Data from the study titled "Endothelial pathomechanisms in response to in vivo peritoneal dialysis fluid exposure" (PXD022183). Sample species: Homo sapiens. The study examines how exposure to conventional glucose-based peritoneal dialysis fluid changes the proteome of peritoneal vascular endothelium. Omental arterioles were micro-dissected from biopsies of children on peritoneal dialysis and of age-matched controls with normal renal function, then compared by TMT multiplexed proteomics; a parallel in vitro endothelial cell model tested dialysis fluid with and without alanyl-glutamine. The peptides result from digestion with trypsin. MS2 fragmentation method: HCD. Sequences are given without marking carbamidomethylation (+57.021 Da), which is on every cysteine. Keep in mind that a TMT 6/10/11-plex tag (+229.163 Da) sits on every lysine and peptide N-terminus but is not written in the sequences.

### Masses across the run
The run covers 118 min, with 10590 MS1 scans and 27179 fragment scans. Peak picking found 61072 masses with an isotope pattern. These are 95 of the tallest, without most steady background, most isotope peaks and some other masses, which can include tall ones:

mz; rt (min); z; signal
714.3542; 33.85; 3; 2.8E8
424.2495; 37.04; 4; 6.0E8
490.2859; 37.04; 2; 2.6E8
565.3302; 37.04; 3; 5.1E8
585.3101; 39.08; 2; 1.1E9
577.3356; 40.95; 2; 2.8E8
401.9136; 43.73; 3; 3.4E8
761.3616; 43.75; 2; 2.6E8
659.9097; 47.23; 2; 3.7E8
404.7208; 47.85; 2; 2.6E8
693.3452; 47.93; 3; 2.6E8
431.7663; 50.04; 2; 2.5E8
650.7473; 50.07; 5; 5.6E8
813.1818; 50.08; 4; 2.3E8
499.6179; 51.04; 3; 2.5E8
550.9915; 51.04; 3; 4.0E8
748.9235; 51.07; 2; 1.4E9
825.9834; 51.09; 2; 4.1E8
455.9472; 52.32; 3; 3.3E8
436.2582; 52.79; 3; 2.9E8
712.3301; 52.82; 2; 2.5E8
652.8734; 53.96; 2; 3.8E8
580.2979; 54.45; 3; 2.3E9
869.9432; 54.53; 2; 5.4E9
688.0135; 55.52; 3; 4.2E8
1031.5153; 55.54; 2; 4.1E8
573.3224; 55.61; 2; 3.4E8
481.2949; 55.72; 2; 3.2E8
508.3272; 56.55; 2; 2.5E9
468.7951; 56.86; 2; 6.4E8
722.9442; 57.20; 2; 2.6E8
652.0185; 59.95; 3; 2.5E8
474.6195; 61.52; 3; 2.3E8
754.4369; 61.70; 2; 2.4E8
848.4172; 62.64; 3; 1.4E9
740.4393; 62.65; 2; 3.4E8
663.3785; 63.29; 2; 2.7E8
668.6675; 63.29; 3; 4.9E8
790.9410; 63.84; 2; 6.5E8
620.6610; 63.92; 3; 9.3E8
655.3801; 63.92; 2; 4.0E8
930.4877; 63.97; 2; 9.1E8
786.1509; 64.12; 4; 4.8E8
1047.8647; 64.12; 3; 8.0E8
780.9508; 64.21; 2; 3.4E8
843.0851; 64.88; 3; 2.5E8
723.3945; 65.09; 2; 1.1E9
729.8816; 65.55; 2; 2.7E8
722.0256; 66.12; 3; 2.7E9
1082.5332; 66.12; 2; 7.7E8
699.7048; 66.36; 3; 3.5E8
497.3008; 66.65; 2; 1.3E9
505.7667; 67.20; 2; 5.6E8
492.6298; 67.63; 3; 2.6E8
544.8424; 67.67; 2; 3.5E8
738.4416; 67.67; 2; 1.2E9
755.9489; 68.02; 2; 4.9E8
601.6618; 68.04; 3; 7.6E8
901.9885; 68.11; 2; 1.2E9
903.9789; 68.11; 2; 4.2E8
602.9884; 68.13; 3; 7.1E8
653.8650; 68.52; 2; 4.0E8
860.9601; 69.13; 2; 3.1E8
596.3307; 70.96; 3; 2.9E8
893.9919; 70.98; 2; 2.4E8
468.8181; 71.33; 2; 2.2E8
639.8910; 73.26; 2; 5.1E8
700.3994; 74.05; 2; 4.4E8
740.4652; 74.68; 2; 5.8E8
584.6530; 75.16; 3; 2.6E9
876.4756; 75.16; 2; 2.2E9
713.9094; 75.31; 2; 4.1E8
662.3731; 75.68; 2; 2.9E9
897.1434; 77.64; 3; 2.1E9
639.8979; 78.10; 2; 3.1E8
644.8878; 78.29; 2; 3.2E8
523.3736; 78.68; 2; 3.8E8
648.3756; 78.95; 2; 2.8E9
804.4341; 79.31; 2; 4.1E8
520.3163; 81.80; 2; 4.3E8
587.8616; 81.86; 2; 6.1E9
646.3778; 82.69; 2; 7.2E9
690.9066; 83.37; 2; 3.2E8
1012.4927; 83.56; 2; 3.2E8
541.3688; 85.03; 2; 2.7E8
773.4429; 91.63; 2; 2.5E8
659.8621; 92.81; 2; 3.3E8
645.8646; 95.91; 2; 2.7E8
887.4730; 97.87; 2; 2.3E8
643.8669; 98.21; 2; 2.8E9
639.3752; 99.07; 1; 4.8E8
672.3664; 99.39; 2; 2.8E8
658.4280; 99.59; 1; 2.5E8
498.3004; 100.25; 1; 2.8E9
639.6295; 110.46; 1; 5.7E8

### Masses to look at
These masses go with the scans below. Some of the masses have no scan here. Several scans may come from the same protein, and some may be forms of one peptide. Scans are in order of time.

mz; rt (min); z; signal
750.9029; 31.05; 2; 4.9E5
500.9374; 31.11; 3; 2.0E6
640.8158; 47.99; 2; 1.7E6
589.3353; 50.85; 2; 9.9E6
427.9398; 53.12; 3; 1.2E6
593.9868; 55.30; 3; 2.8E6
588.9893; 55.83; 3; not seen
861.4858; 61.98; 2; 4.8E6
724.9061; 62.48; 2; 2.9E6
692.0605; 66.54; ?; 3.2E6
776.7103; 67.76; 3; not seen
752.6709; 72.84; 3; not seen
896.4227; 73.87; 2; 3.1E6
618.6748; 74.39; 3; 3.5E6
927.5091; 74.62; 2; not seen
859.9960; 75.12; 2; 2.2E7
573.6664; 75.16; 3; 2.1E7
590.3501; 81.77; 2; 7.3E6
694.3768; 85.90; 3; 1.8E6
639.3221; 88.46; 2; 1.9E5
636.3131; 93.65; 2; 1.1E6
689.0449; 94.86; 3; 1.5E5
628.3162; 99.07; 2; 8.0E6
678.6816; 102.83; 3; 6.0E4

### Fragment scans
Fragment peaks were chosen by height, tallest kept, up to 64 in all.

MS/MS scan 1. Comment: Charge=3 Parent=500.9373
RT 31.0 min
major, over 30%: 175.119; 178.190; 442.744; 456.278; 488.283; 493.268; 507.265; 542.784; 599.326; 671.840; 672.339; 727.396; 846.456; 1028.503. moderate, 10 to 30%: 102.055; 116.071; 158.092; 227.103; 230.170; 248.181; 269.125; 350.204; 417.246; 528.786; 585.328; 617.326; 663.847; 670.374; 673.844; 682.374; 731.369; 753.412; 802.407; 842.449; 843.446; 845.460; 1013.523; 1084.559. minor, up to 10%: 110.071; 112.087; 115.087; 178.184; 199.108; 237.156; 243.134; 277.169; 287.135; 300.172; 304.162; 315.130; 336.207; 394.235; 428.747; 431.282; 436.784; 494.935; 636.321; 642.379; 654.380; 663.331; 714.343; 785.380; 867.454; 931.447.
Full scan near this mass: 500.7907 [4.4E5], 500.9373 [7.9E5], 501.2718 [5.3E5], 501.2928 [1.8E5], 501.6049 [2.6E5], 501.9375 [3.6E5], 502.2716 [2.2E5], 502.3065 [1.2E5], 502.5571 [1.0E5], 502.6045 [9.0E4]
Matched peaks: [(175.119, "y1"), (304.162, "y2"), (417.246, "y3"), (488.283, "y4"), (617.326, "y5"), (731.369, "y6"), (802.407, "y7"), (931.447, "y8"), (1028.503, "y9"), (237.156, "b2²⁺"), (350.204, "b4²⁺"), (442.744, "b6²⁺"), (1013.523, "b7"), (507.265, "b7²⁺"), (1084.559, "b8"), (542.784, "b8²⁺"), (599.326, "b9²⁺"), (663.847, "b10²⁺"), (158.092, "y1-NH3"), (287.135, "y2-NH3"), (714.343, "y6-NH3"), (785.380, "y7-NH3"), (456.278, "b2-NH3"), (277.169, "b3-NH3²⁺"), (682.374, "b4-NH3"), (753.412, "b5-NH3"), (867.454, "b6-NH3"), (494.935, "prec-H2O³⁺"), (199.108, "int PE-CO"), (227.103, "int PE"), (243.134, "int LE"), (315.130, "int EAN"), (102.055, "imm(E)"), (112.087, "imm(R-NH3)"), (230.170, "intact tag")]
Plausible peptides: {"SRPEANEALER": 0.99}

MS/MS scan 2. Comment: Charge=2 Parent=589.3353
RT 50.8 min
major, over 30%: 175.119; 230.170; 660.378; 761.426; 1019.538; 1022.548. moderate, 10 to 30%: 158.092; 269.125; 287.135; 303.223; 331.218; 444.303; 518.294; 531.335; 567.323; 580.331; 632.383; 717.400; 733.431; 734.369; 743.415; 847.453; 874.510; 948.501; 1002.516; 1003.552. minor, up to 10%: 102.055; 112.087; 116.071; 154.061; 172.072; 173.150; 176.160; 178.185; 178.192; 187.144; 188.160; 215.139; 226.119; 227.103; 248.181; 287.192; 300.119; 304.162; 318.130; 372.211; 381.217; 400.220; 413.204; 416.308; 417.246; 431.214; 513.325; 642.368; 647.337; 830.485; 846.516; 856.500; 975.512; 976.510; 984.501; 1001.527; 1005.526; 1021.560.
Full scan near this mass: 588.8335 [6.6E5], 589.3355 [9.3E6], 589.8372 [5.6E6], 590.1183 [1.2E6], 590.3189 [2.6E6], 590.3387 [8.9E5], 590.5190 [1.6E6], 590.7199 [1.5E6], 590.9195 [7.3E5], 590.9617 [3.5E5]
Matched peaks: [(175.119, "y1"), (304.162, "y2"), (417.246, "y3"), (518.294, "y4"), (647.337, "y5"), (734.369, "y6"), (847.453, "y7"), (331.218, "b1"), (444.303, "b2"), (531.335, "b3"), (660.378, "b4"), (761.426, "b5"), (874.510, "b6"), (1003.552, "b7"), (158.092, "y1-NH3"), (287.135, "y2-NH3"), (400.220, "y3-NH3"), (513.325, "b3-H2O"), (642.368, "b4-H2O"), (743.415, "b5-H2O"), (856.500, "b6-H2O"), (303.223, "a1"), (416.308, "a2"), (632.383, "a4"), (733.431, "a5"), (846.516, "a6"), (580.331, "prec-H2O²⁺"), (187.144, "int TI-CO"), (215.139, "int TI"), (300.119, "int SET-H2O"), (318.130, "int SET"), (431.214, "int ISET"), (102.055, "imm(E)"), (112.087, "imm(R-NH3)"), (230.170, "intact tag")]
Plausible peptides: {"TISETIER": 0.99}

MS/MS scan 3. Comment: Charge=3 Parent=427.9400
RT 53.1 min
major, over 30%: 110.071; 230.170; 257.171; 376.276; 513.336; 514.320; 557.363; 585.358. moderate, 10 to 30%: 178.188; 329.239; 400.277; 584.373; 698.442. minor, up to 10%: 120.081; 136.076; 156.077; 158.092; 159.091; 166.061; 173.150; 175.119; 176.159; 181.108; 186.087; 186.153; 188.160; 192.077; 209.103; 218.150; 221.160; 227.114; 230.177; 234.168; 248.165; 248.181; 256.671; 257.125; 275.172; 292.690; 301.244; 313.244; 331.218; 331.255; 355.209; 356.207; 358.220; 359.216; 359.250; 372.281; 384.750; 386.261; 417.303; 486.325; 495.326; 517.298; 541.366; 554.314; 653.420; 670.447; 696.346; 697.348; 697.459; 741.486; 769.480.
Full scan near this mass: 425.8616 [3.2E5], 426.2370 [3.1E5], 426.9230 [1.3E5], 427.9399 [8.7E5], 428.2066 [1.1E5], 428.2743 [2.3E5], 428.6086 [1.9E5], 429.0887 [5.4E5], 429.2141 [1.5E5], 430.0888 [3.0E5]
Matched peaks: [(376.276, "y1"), (513.336, "y2"), (257.171, "y2²⁺"), (584.373, "y3"), (292.690, "y3²⁺"), (697.459, "y4"), (384.750, "y5²⁺"), (329.239, "b1"), (400.277, "b2"), (514.320, "b3"), (585.358, "b4"), (698.442, "b5"), (769.480, "b6"), (359.250, "y1-NH3"), (495.326, "y2-H2O"), (301.244, "a1"), (372.281, "a2"), (486.325, "a3"), (557.363, "a4"), (670.447, "a5"), (741.486, "a6"), (158.092, "int AN-CO"), (181.108, "int AH-CO"), (186.087, "int AN"), (209.103, "int AH"), (257.125, "int ANA"), (110.071, "imm(H)"), (230.170, "intact tag")]
Plausible peptides: {"VANALAHK": 0.99}

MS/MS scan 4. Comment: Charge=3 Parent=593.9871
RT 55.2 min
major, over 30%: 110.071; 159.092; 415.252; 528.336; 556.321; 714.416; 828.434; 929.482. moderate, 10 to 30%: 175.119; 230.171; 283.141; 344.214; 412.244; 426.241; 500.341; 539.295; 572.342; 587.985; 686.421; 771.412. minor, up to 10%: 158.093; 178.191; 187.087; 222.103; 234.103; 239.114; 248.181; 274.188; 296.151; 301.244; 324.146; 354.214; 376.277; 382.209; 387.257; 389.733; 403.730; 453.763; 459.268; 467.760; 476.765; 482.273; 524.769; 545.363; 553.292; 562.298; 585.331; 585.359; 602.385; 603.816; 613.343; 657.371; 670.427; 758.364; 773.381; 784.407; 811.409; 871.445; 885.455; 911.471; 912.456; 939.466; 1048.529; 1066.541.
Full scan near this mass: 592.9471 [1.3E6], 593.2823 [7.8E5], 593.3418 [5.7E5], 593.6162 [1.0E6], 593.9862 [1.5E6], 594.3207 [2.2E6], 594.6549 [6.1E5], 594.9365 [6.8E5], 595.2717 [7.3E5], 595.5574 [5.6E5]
Matched peaks: [(175.119, "y1"), (274.188, "y2"), (459.268, "y4"), (556.321, "y5"), (657.371, "y6"), (771.412, "y7"), (828.434, "y8"), (929.482, "y9"), (1066.541, "y10"), (344.214, "b1"), (415.252, "b2"), (528.336, "b3"), (714.416, "b4"), (426.241, "b5²⁺"), (476.765, "b6²⁺"), (562.298, "b8²⁺"), (158.093, "y1-NH3"), (539.295, "y5-NH3"), (811.409, "y8-NH3"), (911.471, "y9-H2O"), (912.456, "y9-NH3"), (1048.529, "y10-H2O"), (524.769, "y10-H2O²⁺"), (467.760, "b6-H2O²⁺"), (553.292, "b8-H2O²⁺"), (603.816, "b9-H2O²⁺"), (387.257, "a2"), (500.341, "a3"), (686.421, "a4"), (587.985, "prec-H2O³⁺"), (239.114, "int HT"), (283.141, "int PGQ"), (296.151, "int WH-CO"), (324.146, "int WH"), (382.209, "int PGQV"), (110.071, "imm(H)"), (159.092, "imm(W)"), (230.171, "intact tag")]
Plausible peptides: {"NALWHTGNTPGQVR": 0.99}

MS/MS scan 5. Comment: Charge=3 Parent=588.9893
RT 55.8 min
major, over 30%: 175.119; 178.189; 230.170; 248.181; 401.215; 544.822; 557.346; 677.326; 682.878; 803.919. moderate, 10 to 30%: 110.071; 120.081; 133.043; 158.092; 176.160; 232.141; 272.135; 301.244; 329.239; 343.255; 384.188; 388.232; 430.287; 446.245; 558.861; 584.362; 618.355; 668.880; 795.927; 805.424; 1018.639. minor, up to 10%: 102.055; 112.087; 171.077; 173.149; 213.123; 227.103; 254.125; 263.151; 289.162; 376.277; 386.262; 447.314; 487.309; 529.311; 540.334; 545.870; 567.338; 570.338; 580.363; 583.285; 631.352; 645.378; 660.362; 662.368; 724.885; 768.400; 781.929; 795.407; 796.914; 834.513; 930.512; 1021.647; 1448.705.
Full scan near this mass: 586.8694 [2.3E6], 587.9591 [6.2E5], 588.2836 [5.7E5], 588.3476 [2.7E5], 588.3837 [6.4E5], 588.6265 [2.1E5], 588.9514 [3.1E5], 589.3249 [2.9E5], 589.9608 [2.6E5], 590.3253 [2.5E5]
Matched peaks: [(175.119, "y1"), (401.215, "y3"), (677.326, "y5"), (660.362, "y9²⁺"), (724.885, "y10²⁺"), (446.245, "b2"), (487.309, "b5²⁺"), (544.822, "b6²⁺"), (618.355, "b7²⁺"), (682.878, "b8²⁺"), (795.927, "b10²⁺"), (158.092, "y1-NH3"), (384.188, "y3-NH3"), (102.055, "imm(E)"), (112.087, "imm(R-NH3)"), (120.081, "imm(F)"), (230.170, "intact tag")]
Plausible peptides: {"SEVAKDFEPER": 0.99}

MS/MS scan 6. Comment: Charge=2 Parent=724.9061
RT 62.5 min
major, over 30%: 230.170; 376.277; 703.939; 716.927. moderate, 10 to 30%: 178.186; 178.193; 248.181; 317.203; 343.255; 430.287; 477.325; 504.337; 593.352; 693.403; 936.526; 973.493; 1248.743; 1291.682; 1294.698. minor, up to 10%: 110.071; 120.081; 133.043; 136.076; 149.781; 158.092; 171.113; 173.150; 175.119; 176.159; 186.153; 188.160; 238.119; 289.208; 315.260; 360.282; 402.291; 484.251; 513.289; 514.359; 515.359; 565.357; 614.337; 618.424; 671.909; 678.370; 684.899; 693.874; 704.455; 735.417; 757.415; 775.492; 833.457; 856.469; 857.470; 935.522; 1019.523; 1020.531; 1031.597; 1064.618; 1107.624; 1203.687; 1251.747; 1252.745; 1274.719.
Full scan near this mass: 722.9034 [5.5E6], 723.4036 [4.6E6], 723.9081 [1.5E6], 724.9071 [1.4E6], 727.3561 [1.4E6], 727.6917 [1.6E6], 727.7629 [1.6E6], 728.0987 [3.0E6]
Matched peaks: [(376.277, "y1"), (477.325, "y2"), (693.403, "y4"), (856.469, "y5"), (1019.523, "y6"), (317.203, "b1"), (430.287, "b2"), (593.352, "b3"), (857.470, "b5"), (289.208, "a1"), (402.291, "a2"), (565.357, "a3"), (136.076, "imm(Y)"), (230.170, "intact tag"), (1020.531, "y6+i")]
Plausible peptides: {"SLYYTDTK": 0.99}

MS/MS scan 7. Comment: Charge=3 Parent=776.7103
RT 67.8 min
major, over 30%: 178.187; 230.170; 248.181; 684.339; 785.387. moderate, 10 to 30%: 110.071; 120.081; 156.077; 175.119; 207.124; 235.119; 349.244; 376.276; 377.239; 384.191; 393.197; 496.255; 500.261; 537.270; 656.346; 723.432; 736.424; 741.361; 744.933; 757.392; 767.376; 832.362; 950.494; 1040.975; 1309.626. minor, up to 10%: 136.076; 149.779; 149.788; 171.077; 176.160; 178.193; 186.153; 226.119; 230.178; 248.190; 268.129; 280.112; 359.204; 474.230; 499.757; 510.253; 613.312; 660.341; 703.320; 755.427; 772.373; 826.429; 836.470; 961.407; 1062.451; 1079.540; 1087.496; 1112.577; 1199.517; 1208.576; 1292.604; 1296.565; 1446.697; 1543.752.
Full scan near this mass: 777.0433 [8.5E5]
Matched peaks: no assignments
Plausible peptides: none found

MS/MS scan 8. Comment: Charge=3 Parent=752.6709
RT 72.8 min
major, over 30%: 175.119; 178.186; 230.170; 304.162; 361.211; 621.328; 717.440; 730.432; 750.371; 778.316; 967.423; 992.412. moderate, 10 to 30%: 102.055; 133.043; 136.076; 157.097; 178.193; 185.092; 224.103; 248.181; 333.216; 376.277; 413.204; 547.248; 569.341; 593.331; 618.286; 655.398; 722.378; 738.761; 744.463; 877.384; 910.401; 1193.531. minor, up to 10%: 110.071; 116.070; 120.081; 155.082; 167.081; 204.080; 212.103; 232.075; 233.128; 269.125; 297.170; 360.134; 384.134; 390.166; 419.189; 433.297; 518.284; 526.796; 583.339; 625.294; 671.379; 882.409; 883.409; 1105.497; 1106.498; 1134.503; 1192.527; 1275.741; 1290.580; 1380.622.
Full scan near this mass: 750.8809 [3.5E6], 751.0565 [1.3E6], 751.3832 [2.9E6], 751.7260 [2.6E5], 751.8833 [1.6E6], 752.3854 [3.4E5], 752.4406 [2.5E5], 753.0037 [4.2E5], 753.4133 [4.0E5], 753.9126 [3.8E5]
Matched peaks: [(175.119, "y1"), (304.162, "y2"), (419.189, "y3"), (547.248, "y4"), (618.286, "y5"), (778.316, "y6"), (877.384, "y7"), (992.412, "y8"), (1105.497, "y9"), (1192.527, "y10"), (361.211, "b1"), (621.328, "b3"), (750.371, "b4"), (910.401, "b5"), (967.423, "b6"), (333.216, "a1"), (593.331, "a3"), (722.378, "a4"), (882.409, "a5"), (155.082, "int GP"), (157.097, "int PS-CO"), (167.081, "int PS-H2O"), (185.092, "int PS"), (204.080, "int CA-CO"), (232.075, "int CA"), (360.134, "int CAQ"), (390.166, "int PYE"), (413.204, "int PSLD"), (102.055, "imm(E)"), (133.043, "imm(C(cam))"), (136.076, "imm(Y)"), (230.170, "intact tag"), (883.409, "a5+i"), (1106.498, "y9+i"), (1193.531, "y10+i")]
Plausible peptides: {"MPYECGPSLDVCAQDER": 0.99}

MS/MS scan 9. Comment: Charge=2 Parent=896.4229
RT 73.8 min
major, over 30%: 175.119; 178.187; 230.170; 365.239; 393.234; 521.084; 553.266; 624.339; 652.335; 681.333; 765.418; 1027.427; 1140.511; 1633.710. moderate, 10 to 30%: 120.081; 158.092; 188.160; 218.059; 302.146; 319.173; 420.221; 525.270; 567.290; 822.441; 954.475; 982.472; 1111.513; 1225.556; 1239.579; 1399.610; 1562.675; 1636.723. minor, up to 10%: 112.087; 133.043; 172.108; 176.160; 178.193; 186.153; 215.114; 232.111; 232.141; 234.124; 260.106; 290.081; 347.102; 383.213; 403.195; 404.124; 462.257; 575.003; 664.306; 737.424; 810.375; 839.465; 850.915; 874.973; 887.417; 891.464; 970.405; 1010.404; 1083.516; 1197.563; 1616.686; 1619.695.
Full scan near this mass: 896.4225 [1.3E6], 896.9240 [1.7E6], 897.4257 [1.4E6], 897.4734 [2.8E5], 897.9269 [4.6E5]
Matched peaks: [(175.119, "y1"), (232.141, "y2"), (319.173, "y3"), (420.221, "y4"), (567.290, "y5"), (681.333, "y6"), (810.375, "y7"), (970.405, "y8"), (1027.427, "y9"), (1140.511, "y10"), (1239.579, "y11"), (1399.610, "y12"), (393.234, "b1"), (553.266, "b2"), (652.335, "b3"), (765.418, "b4"), (822.441, "b5"), (982.472, "b6"), (1111.513, "b7"), (1225.556, "b8"), (158.092, "y1-NH3"), (215.114, "y2-NH3"), (302.146, "y3-NH3"), (403.195, "y4-NH3"), (664.306, "y6-NH3"), (1010.404, "y9-NH3"), (365.239, "a1"), (525.270, "a2"), (624.339, "a3"), (737.424, "a4"), (954.475, "a6"), (1083.516, "a7"), (1197.563, "a8"), (887.417, "prec-H2O²⁺"), (218.059, "int GC"), (232.111, "int CV-CO"), (260.106, "int CV"), (290.081, "int CE"), (347.102, "int GCE"), (404.124, "int CEN"), (112.087, "imm(R-NH3)"), (120.081, "imm(F)"), (133.043, "imm(C(cam))"), (230.170, "intact tag")]
Plausible peptides: {"YCVLGCENFTSGR": 0.99}

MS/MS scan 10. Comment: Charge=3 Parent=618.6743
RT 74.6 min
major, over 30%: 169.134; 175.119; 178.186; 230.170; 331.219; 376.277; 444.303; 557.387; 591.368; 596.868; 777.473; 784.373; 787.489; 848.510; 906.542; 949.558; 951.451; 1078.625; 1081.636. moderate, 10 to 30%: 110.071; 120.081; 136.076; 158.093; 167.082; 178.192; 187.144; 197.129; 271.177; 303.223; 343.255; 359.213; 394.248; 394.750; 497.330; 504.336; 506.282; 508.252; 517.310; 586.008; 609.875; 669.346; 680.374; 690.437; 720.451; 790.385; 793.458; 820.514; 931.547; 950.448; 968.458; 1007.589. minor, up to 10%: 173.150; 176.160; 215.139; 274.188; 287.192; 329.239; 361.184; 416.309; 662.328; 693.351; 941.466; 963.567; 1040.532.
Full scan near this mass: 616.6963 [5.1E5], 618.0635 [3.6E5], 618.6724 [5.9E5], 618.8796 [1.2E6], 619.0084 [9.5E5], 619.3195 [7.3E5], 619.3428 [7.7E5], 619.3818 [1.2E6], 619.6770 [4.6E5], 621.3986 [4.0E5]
Matched peaks: [(376.277, "y1"), (504.336, "y2"), (591.368, "y3"), (690.437, "y4"), (787.489, "y5"), (394.248, "y5²⁺"), (359.213, "b1"), (506.282, "b2"), (669.346, "b3"), (784.373, "b4"), (968.458, "b6"), (950.448, "b6-H2O"), (331.219, "a1"), (120.081, "imm(F)"), (136.076, "imm(Y)"), (230.170, "intact tag"), (951.451, "b6-H2O+i")]
Plausible peptides: {"EFYDPSVPVSQK": 0.99}

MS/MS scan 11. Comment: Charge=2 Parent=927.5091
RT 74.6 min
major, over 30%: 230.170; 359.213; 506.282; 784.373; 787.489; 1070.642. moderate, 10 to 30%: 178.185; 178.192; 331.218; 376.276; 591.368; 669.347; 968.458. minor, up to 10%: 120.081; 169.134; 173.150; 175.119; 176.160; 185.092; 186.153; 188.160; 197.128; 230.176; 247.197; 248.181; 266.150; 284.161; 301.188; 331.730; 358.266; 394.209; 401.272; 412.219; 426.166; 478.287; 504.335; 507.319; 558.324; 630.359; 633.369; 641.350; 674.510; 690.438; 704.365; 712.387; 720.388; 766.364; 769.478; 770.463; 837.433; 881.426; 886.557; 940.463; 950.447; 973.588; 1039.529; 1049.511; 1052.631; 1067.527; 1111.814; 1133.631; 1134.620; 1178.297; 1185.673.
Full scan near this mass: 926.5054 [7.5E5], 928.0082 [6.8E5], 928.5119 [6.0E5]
Same neutral mass as scan 10, at another charge and at about the same time. The peaks in common include scan 10's b3, b4, b6, y1, y2, y3, y4 and y5.
Matched peaks: [(376.276, "y1"), (504.335, "y2"), (591.368, "y3"), (690.438, "y4"), (787.489, "y5"), (886.557, "y6"), (973.588, "y7"), (1070.642, "y8"), (1185.673, "y9"), (359.213, "b1"), (506.282, "b2"), (669.347, "b3"), (784.373, "b4"), (881.426, "b5"), (968.458, "b6"), (1067.527, "b7"), (358.266, "y1-H2O"), (769.478, "y5-H2O"), (770.463, "y5-NH3"), (1052.631, "y8-H2O"), (766.364, "b4-H2O"), (950.447, "b6-H2O"), (1049.511, "b7-H2O"), (331.218, "a1"), (478.287, "a2"), (641.350, "a3"), (940.463, "a6"), (1039.529, "a7"), (169.134, "int VP-CO"), (185.092, "int PS"), (197.128, "int VP"), (266.150, "int PSV-H2O"), (284.161, "int PSV"), (412.219, "int PVSQ"), (426.166, "int FYD"), (120.081, "imm(F)"), (230.170, "intact tag")]
Plausible peptides: {"EFYDPSVPVSQK": 0.99}

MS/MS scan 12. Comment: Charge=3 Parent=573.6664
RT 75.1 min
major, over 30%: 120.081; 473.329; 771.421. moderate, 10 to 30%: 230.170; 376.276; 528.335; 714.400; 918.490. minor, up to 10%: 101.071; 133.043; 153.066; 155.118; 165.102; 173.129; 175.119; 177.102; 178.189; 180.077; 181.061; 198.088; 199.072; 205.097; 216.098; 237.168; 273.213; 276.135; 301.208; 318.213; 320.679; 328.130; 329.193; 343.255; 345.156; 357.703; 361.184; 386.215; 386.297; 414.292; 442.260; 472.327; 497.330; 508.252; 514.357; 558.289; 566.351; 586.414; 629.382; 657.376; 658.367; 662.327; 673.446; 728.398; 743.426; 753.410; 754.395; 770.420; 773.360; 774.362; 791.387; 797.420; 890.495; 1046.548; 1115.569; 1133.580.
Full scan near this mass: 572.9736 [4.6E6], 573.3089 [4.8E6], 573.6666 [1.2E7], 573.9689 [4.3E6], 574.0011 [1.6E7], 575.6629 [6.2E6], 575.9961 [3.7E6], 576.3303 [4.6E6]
Matched peaks: [(376.276, "y1"), (473.329, "y2"), (237.168, "y2²⁺"), (586.414, "y3"), (673.446, "y4"), (301.208, "b1"), (414.292, "b2"), (528.335, "b3"), (657.376, "b4"), (714.400, "b5"), (771.421, "b6"), (918.490, "b7"), (1046.548, "b8"), (1133.580, "b9"), (753.410, "b6-H2O"), (754.395, "b6-NH3"), (1115.569, "b9-H2O"), (273.213, "a1"), (386.297, "a2"), (629.382, "a4"), (743.426, "a6"), (890.495, "a7"), (177.102, "int GF-CO"), (198.088, "int QS-H2O"), (205.097, "int GF"), (216.098, "int QS"), (276.135, "int FQ"), (101.071, "imm(Q)"), (120.081, "imm(F)"), (230.170, "intact tag")]
Plausible peptides: {"ALNEGGFQSIPK": 0.99}

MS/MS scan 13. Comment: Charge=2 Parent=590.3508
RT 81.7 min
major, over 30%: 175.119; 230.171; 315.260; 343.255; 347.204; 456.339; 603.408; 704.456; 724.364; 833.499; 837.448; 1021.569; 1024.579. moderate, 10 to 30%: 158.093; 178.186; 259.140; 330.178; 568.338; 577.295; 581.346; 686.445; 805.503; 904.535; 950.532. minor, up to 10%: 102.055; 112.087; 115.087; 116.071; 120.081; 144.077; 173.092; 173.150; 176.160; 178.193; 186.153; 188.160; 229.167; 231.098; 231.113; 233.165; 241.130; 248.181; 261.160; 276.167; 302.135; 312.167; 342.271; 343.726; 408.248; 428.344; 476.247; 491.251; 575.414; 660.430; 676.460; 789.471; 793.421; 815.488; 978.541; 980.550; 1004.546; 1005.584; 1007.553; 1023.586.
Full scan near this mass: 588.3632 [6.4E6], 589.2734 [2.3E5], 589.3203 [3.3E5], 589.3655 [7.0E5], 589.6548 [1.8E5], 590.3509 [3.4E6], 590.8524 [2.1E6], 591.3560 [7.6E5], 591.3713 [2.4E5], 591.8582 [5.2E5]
Matched peaks: [(175.119, "y1"), (276.167, "y2"), (347.204, "y3"), (476.247, "y4"), (577.295, "y5"), (724.364, "y6"), (837.448, "y7"), (343.255, "b1"), (456.339, "b2"), (603.408, "b3"), (704.456, "b4"), (833.499, "b5"), (904.535, "b6"), (1005.584, "b7"), (158.093, "y1-NH3"), (259.140, "y2-NH3"), (330.178, "y3-NH3"), (686.445, "b4-H2O"), (815.488, "b5-H2O"), (315.260, "a1"), (428.344, "a2"), (575.414, "a3"), (676.460, "a4"), (805.503, "a5"), (581.346, "prec-H2O²⁺"), (173.092, "int AT"), (231.098, "int TE"), (233.165, "int LF-CO"), (261.160, "int LF"), (302.135, "int TEA"), (491.251, "int LFTE"), (102.055, "imm(E)"), (112.087, "imm(R-NH3)"), (120.081, "imm(F)"), (230.171, "intact tag")]
Plausible peptides: {"ILFTEATR": 0.99}

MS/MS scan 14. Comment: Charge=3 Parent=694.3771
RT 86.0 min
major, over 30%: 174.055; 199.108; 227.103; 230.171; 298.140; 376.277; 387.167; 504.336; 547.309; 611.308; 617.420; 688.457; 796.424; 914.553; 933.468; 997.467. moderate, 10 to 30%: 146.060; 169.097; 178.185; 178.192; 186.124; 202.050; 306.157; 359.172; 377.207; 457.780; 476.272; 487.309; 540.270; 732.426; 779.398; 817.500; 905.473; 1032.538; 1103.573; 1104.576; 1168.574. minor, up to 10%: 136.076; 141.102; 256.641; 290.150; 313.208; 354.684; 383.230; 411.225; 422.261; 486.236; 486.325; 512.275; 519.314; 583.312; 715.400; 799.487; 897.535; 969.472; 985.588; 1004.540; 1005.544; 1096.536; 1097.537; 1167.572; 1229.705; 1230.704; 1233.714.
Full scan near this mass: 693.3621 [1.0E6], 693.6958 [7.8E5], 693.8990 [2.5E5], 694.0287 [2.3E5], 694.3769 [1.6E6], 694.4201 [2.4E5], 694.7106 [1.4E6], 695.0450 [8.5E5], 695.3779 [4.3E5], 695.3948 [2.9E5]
Matched peaks: [(376.277, "y1"), (504.336, "y2"), (617.420, "y3"), (688.457, "y4"), (817.500, "y5"), (914.553, "y6"), (457.780, "y6²⁺"), (985.588, "y7"), (377.207, "b1"), (540.270, "b2"), (611.308, "b3"), (779.398, "b5"), (997.467, "b6"), (1096.536, "b7"), (1167.572, "b8"), (486.325, "y2-H2O"), (487.309, "y2-NH3"), (799.487, "y5-H2O"), (897.535, "y6-NH3"), (476.272, "b2-CH4SO"), (547.309, "b3-CH4SO"), (715.400, "b5-CH4SO"), (933.468, "b6-CH4SO"), (1032.538, "b7-CH4SO"), (1103.573, "b8-CH4SO"), (512.275, "a2"), (583.312, "a3"), (969.472, "a6"), (141.102, "int AP-CO"), (169.097, "int AP"), (199.108, "int PE-CO"), (227.103, "int PE"), (298.140, "int APE"), (387.167, "int PAW[Dioxidation]"), (411.225, "int PEAL"), (486.236, "int PAW[Dioxidation]V"), (136.076, "imm(Y)"), (230.171, "intact tag"), (1097.537, "b7+i"), (1104.576, "b8-CH4SO+i")]
Plausible peptides: {"M[Oxidation]YAPAW[Dioxidation]VAPEALQK": 0.90}

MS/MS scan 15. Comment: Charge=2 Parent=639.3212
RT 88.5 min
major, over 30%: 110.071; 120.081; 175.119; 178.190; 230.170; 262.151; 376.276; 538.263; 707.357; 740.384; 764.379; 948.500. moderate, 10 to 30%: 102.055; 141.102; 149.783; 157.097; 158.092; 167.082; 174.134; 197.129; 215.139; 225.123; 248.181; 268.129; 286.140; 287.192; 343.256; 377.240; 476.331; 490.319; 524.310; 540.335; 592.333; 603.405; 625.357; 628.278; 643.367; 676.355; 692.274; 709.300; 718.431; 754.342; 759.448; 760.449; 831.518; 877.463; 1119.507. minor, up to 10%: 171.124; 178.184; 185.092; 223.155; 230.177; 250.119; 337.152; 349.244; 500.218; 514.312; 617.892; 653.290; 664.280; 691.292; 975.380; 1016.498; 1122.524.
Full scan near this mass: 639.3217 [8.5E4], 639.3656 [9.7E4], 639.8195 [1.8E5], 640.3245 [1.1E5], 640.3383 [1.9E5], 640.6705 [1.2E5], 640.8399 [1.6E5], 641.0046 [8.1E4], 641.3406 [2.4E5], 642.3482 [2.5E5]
Matched peaks: [(175.119, "y1"), (262.151, "y2"), (538.263, "y4"), (653.290, "y5"), (754.342, "y6"), (377.240, "b1"), (524.310, "b2"), (625.357, "b3"), (740.384, "b4"), (1016.498, "b6"), (158.092, "y1-NH3"), (349.244, "a1"), (102.055, "imm(E)"), (120.081, "imm(F)"), (230.170, "intact tag")]
Plausible peptides: {"FFTN[Deamidated]FESR": 0.99}

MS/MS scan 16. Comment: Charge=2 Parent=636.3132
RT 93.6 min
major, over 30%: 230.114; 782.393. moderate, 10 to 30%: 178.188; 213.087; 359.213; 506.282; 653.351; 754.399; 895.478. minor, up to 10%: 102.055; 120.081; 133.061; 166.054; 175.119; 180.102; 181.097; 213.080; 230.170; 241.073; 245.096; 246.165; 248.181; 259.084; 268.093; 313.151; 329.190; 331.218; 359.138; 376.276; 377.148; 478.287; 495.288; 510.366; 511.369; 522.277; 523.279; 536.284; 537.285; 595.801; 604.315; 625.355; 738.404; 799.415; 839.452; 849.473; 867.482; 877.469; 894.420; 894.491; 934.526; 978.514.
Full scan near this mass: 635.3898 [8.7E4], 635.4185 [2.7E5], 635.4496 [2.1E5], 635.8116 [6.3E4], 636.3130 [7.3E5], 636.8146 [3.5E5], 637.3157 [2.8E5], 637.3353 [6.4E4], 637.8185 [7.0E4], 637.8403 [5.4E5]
Matched peaks: [(133.061, "y1"), (230.114, "y2"), (377.148, "y3"), (359.213, "b1"), (506.282, "b2"), (653.351, "b3"), (782.393, "b4"), (895.478, "b5"), (213.087, "y2-NH3"), (313.151, "y3-CH4SO"), (359.138, "y3-H2O"), (877.469, "b5-H2O"), (978.514, "b6-CH4SO"), (331.218, "a1"), (478.287, "a2"), (625.355, "a3"), (754.399, "a4"), (867.482, "a5"), (604.315, "prec-CH4SO²⁺"), (245.096, "int M[Oxidation]P"), (102.055, "imm(E)"), (120.081, "imm(F)"), (230.170, "intact tag")]
Plausible peptides: {"EFFEIM[Oxidation]PN": 0.99}

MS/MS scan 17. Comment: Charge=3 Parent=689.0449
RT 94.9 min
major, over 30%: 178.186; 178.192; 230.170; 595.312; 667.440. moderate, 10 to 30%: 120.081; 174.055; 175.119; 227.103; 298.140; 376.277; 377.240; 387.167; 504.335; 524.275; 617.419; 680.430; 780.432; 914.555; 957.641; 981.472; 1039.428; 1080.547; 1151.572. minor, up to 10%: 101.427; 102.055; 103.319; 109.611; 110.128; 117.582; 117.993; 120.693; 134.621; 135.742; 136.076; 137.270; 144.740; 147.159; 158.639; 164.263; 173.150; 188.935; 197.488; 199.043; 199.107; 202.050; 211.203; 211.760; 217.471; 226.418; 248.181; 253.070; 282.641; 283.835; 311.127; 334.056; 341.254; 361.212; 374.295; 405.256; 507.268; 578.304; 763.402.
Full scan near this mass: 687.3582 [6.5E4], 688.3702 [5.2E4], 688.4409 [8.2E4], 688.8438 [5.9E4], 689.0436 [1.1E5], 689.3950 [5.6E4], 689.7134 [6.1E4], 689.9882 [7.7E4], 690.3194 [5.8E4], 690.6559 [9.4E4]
Relative to scan 14, this peptide measures about 16.00 Da lighter. The peaks in common include scan 14's y1, y2, y3 and y6. Shifted by that mass: that scan's b1 to 361.212, b2 to 524.275, b3 to 595.312, b5 to 763.402, b6 to 981.472.
Matched peaks: [(376.277, "y1"), (504.335, "y2"), (617.419, "y3"), (914.555, "y6"), (361.212, "b1"), (524.275, "b2"), (595.312, "b3"), (763.402, "b5"), (981.472, "b6"), (1080.547, "b7"), (1151.572, "b8"), (298.140, "int APE"), (387.167, "int PAW[Dioxidation]"), (102.055, "imm(E)"), (136.076, "imm(Y)"), (230.170, "intact tag")]
Plausible peptides: {"MYAPAW[Dioxidation]VAPEALQK": 0.90}

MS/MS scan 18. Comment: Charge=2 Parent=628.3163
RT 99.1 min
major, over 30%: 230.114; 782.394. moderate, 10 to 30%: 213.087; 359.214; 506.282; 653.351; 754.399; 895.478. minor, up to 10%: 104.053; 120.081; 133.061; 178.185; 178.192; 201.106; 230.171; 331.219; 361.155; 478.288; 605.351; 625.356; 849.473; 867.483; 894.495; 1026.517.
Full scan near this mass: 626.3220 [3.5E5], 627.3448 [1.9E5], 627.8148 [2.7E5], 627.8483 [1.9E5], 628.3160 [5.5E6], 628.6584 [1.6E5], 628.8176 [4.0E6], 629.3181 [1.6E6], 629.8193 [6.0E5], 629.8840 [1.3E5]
Relative to scan 16, this peptide measures about 15.99 Da lighter. The peaks in common include that scan's b1, b2, b3, b4, b5, y1 and y2. Shifted by that mass: that scan's y3 to 361.155.
Matched peaks: [(133.061, "y1"), (230.114, "y2"), (361.155, "y3"), (359.214, "b1"), (506.282, "b2"), (653.351, "b3"), (782.394, "b4"), (895.478, "b5"), (1026.517, "b6"), (213.087, "y2-NH3"), (331.219, "a1"), (478.288, "a2"), (625.356, "a3"), (754.399, "a4"), (867.483, "a5"), (104.053, "imm(M)"), (120.081, "imm(F)"), (230.171, "intact tag")]
Plausible peptides: {"EFFEIMPN": 0.99}

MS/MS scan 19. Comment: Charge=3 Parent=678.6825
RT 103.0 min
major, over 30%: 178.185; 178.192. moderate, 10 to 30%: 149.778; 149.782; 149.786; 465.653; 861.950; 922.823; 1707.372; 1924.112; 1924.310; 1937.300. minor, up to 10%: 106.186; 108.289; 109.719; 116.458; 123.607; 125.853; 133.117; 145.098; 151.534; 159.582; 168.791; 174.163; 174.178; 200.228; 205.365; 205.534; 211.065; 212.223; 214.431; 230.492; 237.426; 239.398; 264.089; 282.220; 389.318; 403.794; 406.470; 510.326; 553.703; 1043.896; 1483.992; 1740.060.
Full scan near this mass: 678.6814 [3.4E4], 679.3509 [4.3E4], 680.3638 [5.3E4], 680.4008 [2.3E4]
Matched peaks: no assignments
Plausible peptides: no reliable match

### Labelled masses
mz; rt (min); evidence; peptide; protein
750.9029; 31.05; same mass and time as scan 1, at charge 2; SRPEANEALER; CLIC4
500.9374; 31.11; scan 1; SRPEANEALER; CLIC4
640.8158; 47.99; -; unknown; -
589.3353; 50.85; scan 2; TISETIER; TARS1
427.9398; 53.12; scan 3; VANALAHK; HBB (or a close relative)
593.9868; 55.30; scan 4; NALWHTGNTPGQVR; THBS1 (or a close relative)
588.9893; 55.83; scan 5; SEVAKDFEPER; LETM1
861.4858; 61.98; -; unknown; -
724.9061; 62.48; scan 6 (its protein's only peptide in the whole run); SLYYTDTK; SLC25A35 (rests on one peptide)
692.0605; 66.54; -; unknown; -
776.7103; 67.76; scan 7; unknown; -
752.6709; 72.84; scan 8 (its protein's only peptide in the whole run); MPYECGPSLDVCAQDER; C7 (rests on one peptide)
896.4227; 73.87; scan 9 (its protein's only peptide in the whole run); YCVLGCENFTSGR; BTN3A3 (rests on one peptide)
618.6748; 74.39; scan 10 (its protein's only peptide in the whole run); EFYDPSVPVSQK; CLDN5 (rests on one peptide)
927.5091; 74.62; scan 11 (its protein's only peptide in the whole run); EFYDPSVPVSQK; CLDN5 (rests on one peptide)
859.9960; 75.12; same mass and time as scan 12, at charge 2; ALNEGGFQSIPK; ETFDH
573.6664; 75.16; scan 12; ALNEGGFQSIPK; ETFDH
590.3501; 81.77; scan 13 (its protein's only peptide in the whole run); ILFTEATR; PSMD8 (rests on one peptide)
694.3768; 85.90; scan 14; M[Oxidation]YAPAW[Dioxidation]VAPEALQK; ILK
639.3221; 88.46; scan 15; FFTN[Deamidated]FESR; PNPO
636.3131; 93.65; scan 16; EFFEIM[Oxidation]PN; PCCB
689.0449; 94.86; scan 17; MYAPAW[Dioxidation]VAPEALQK; ILK
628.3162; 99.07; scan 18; EFFEIMPN; PCCB
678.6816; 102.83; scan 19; unknown; -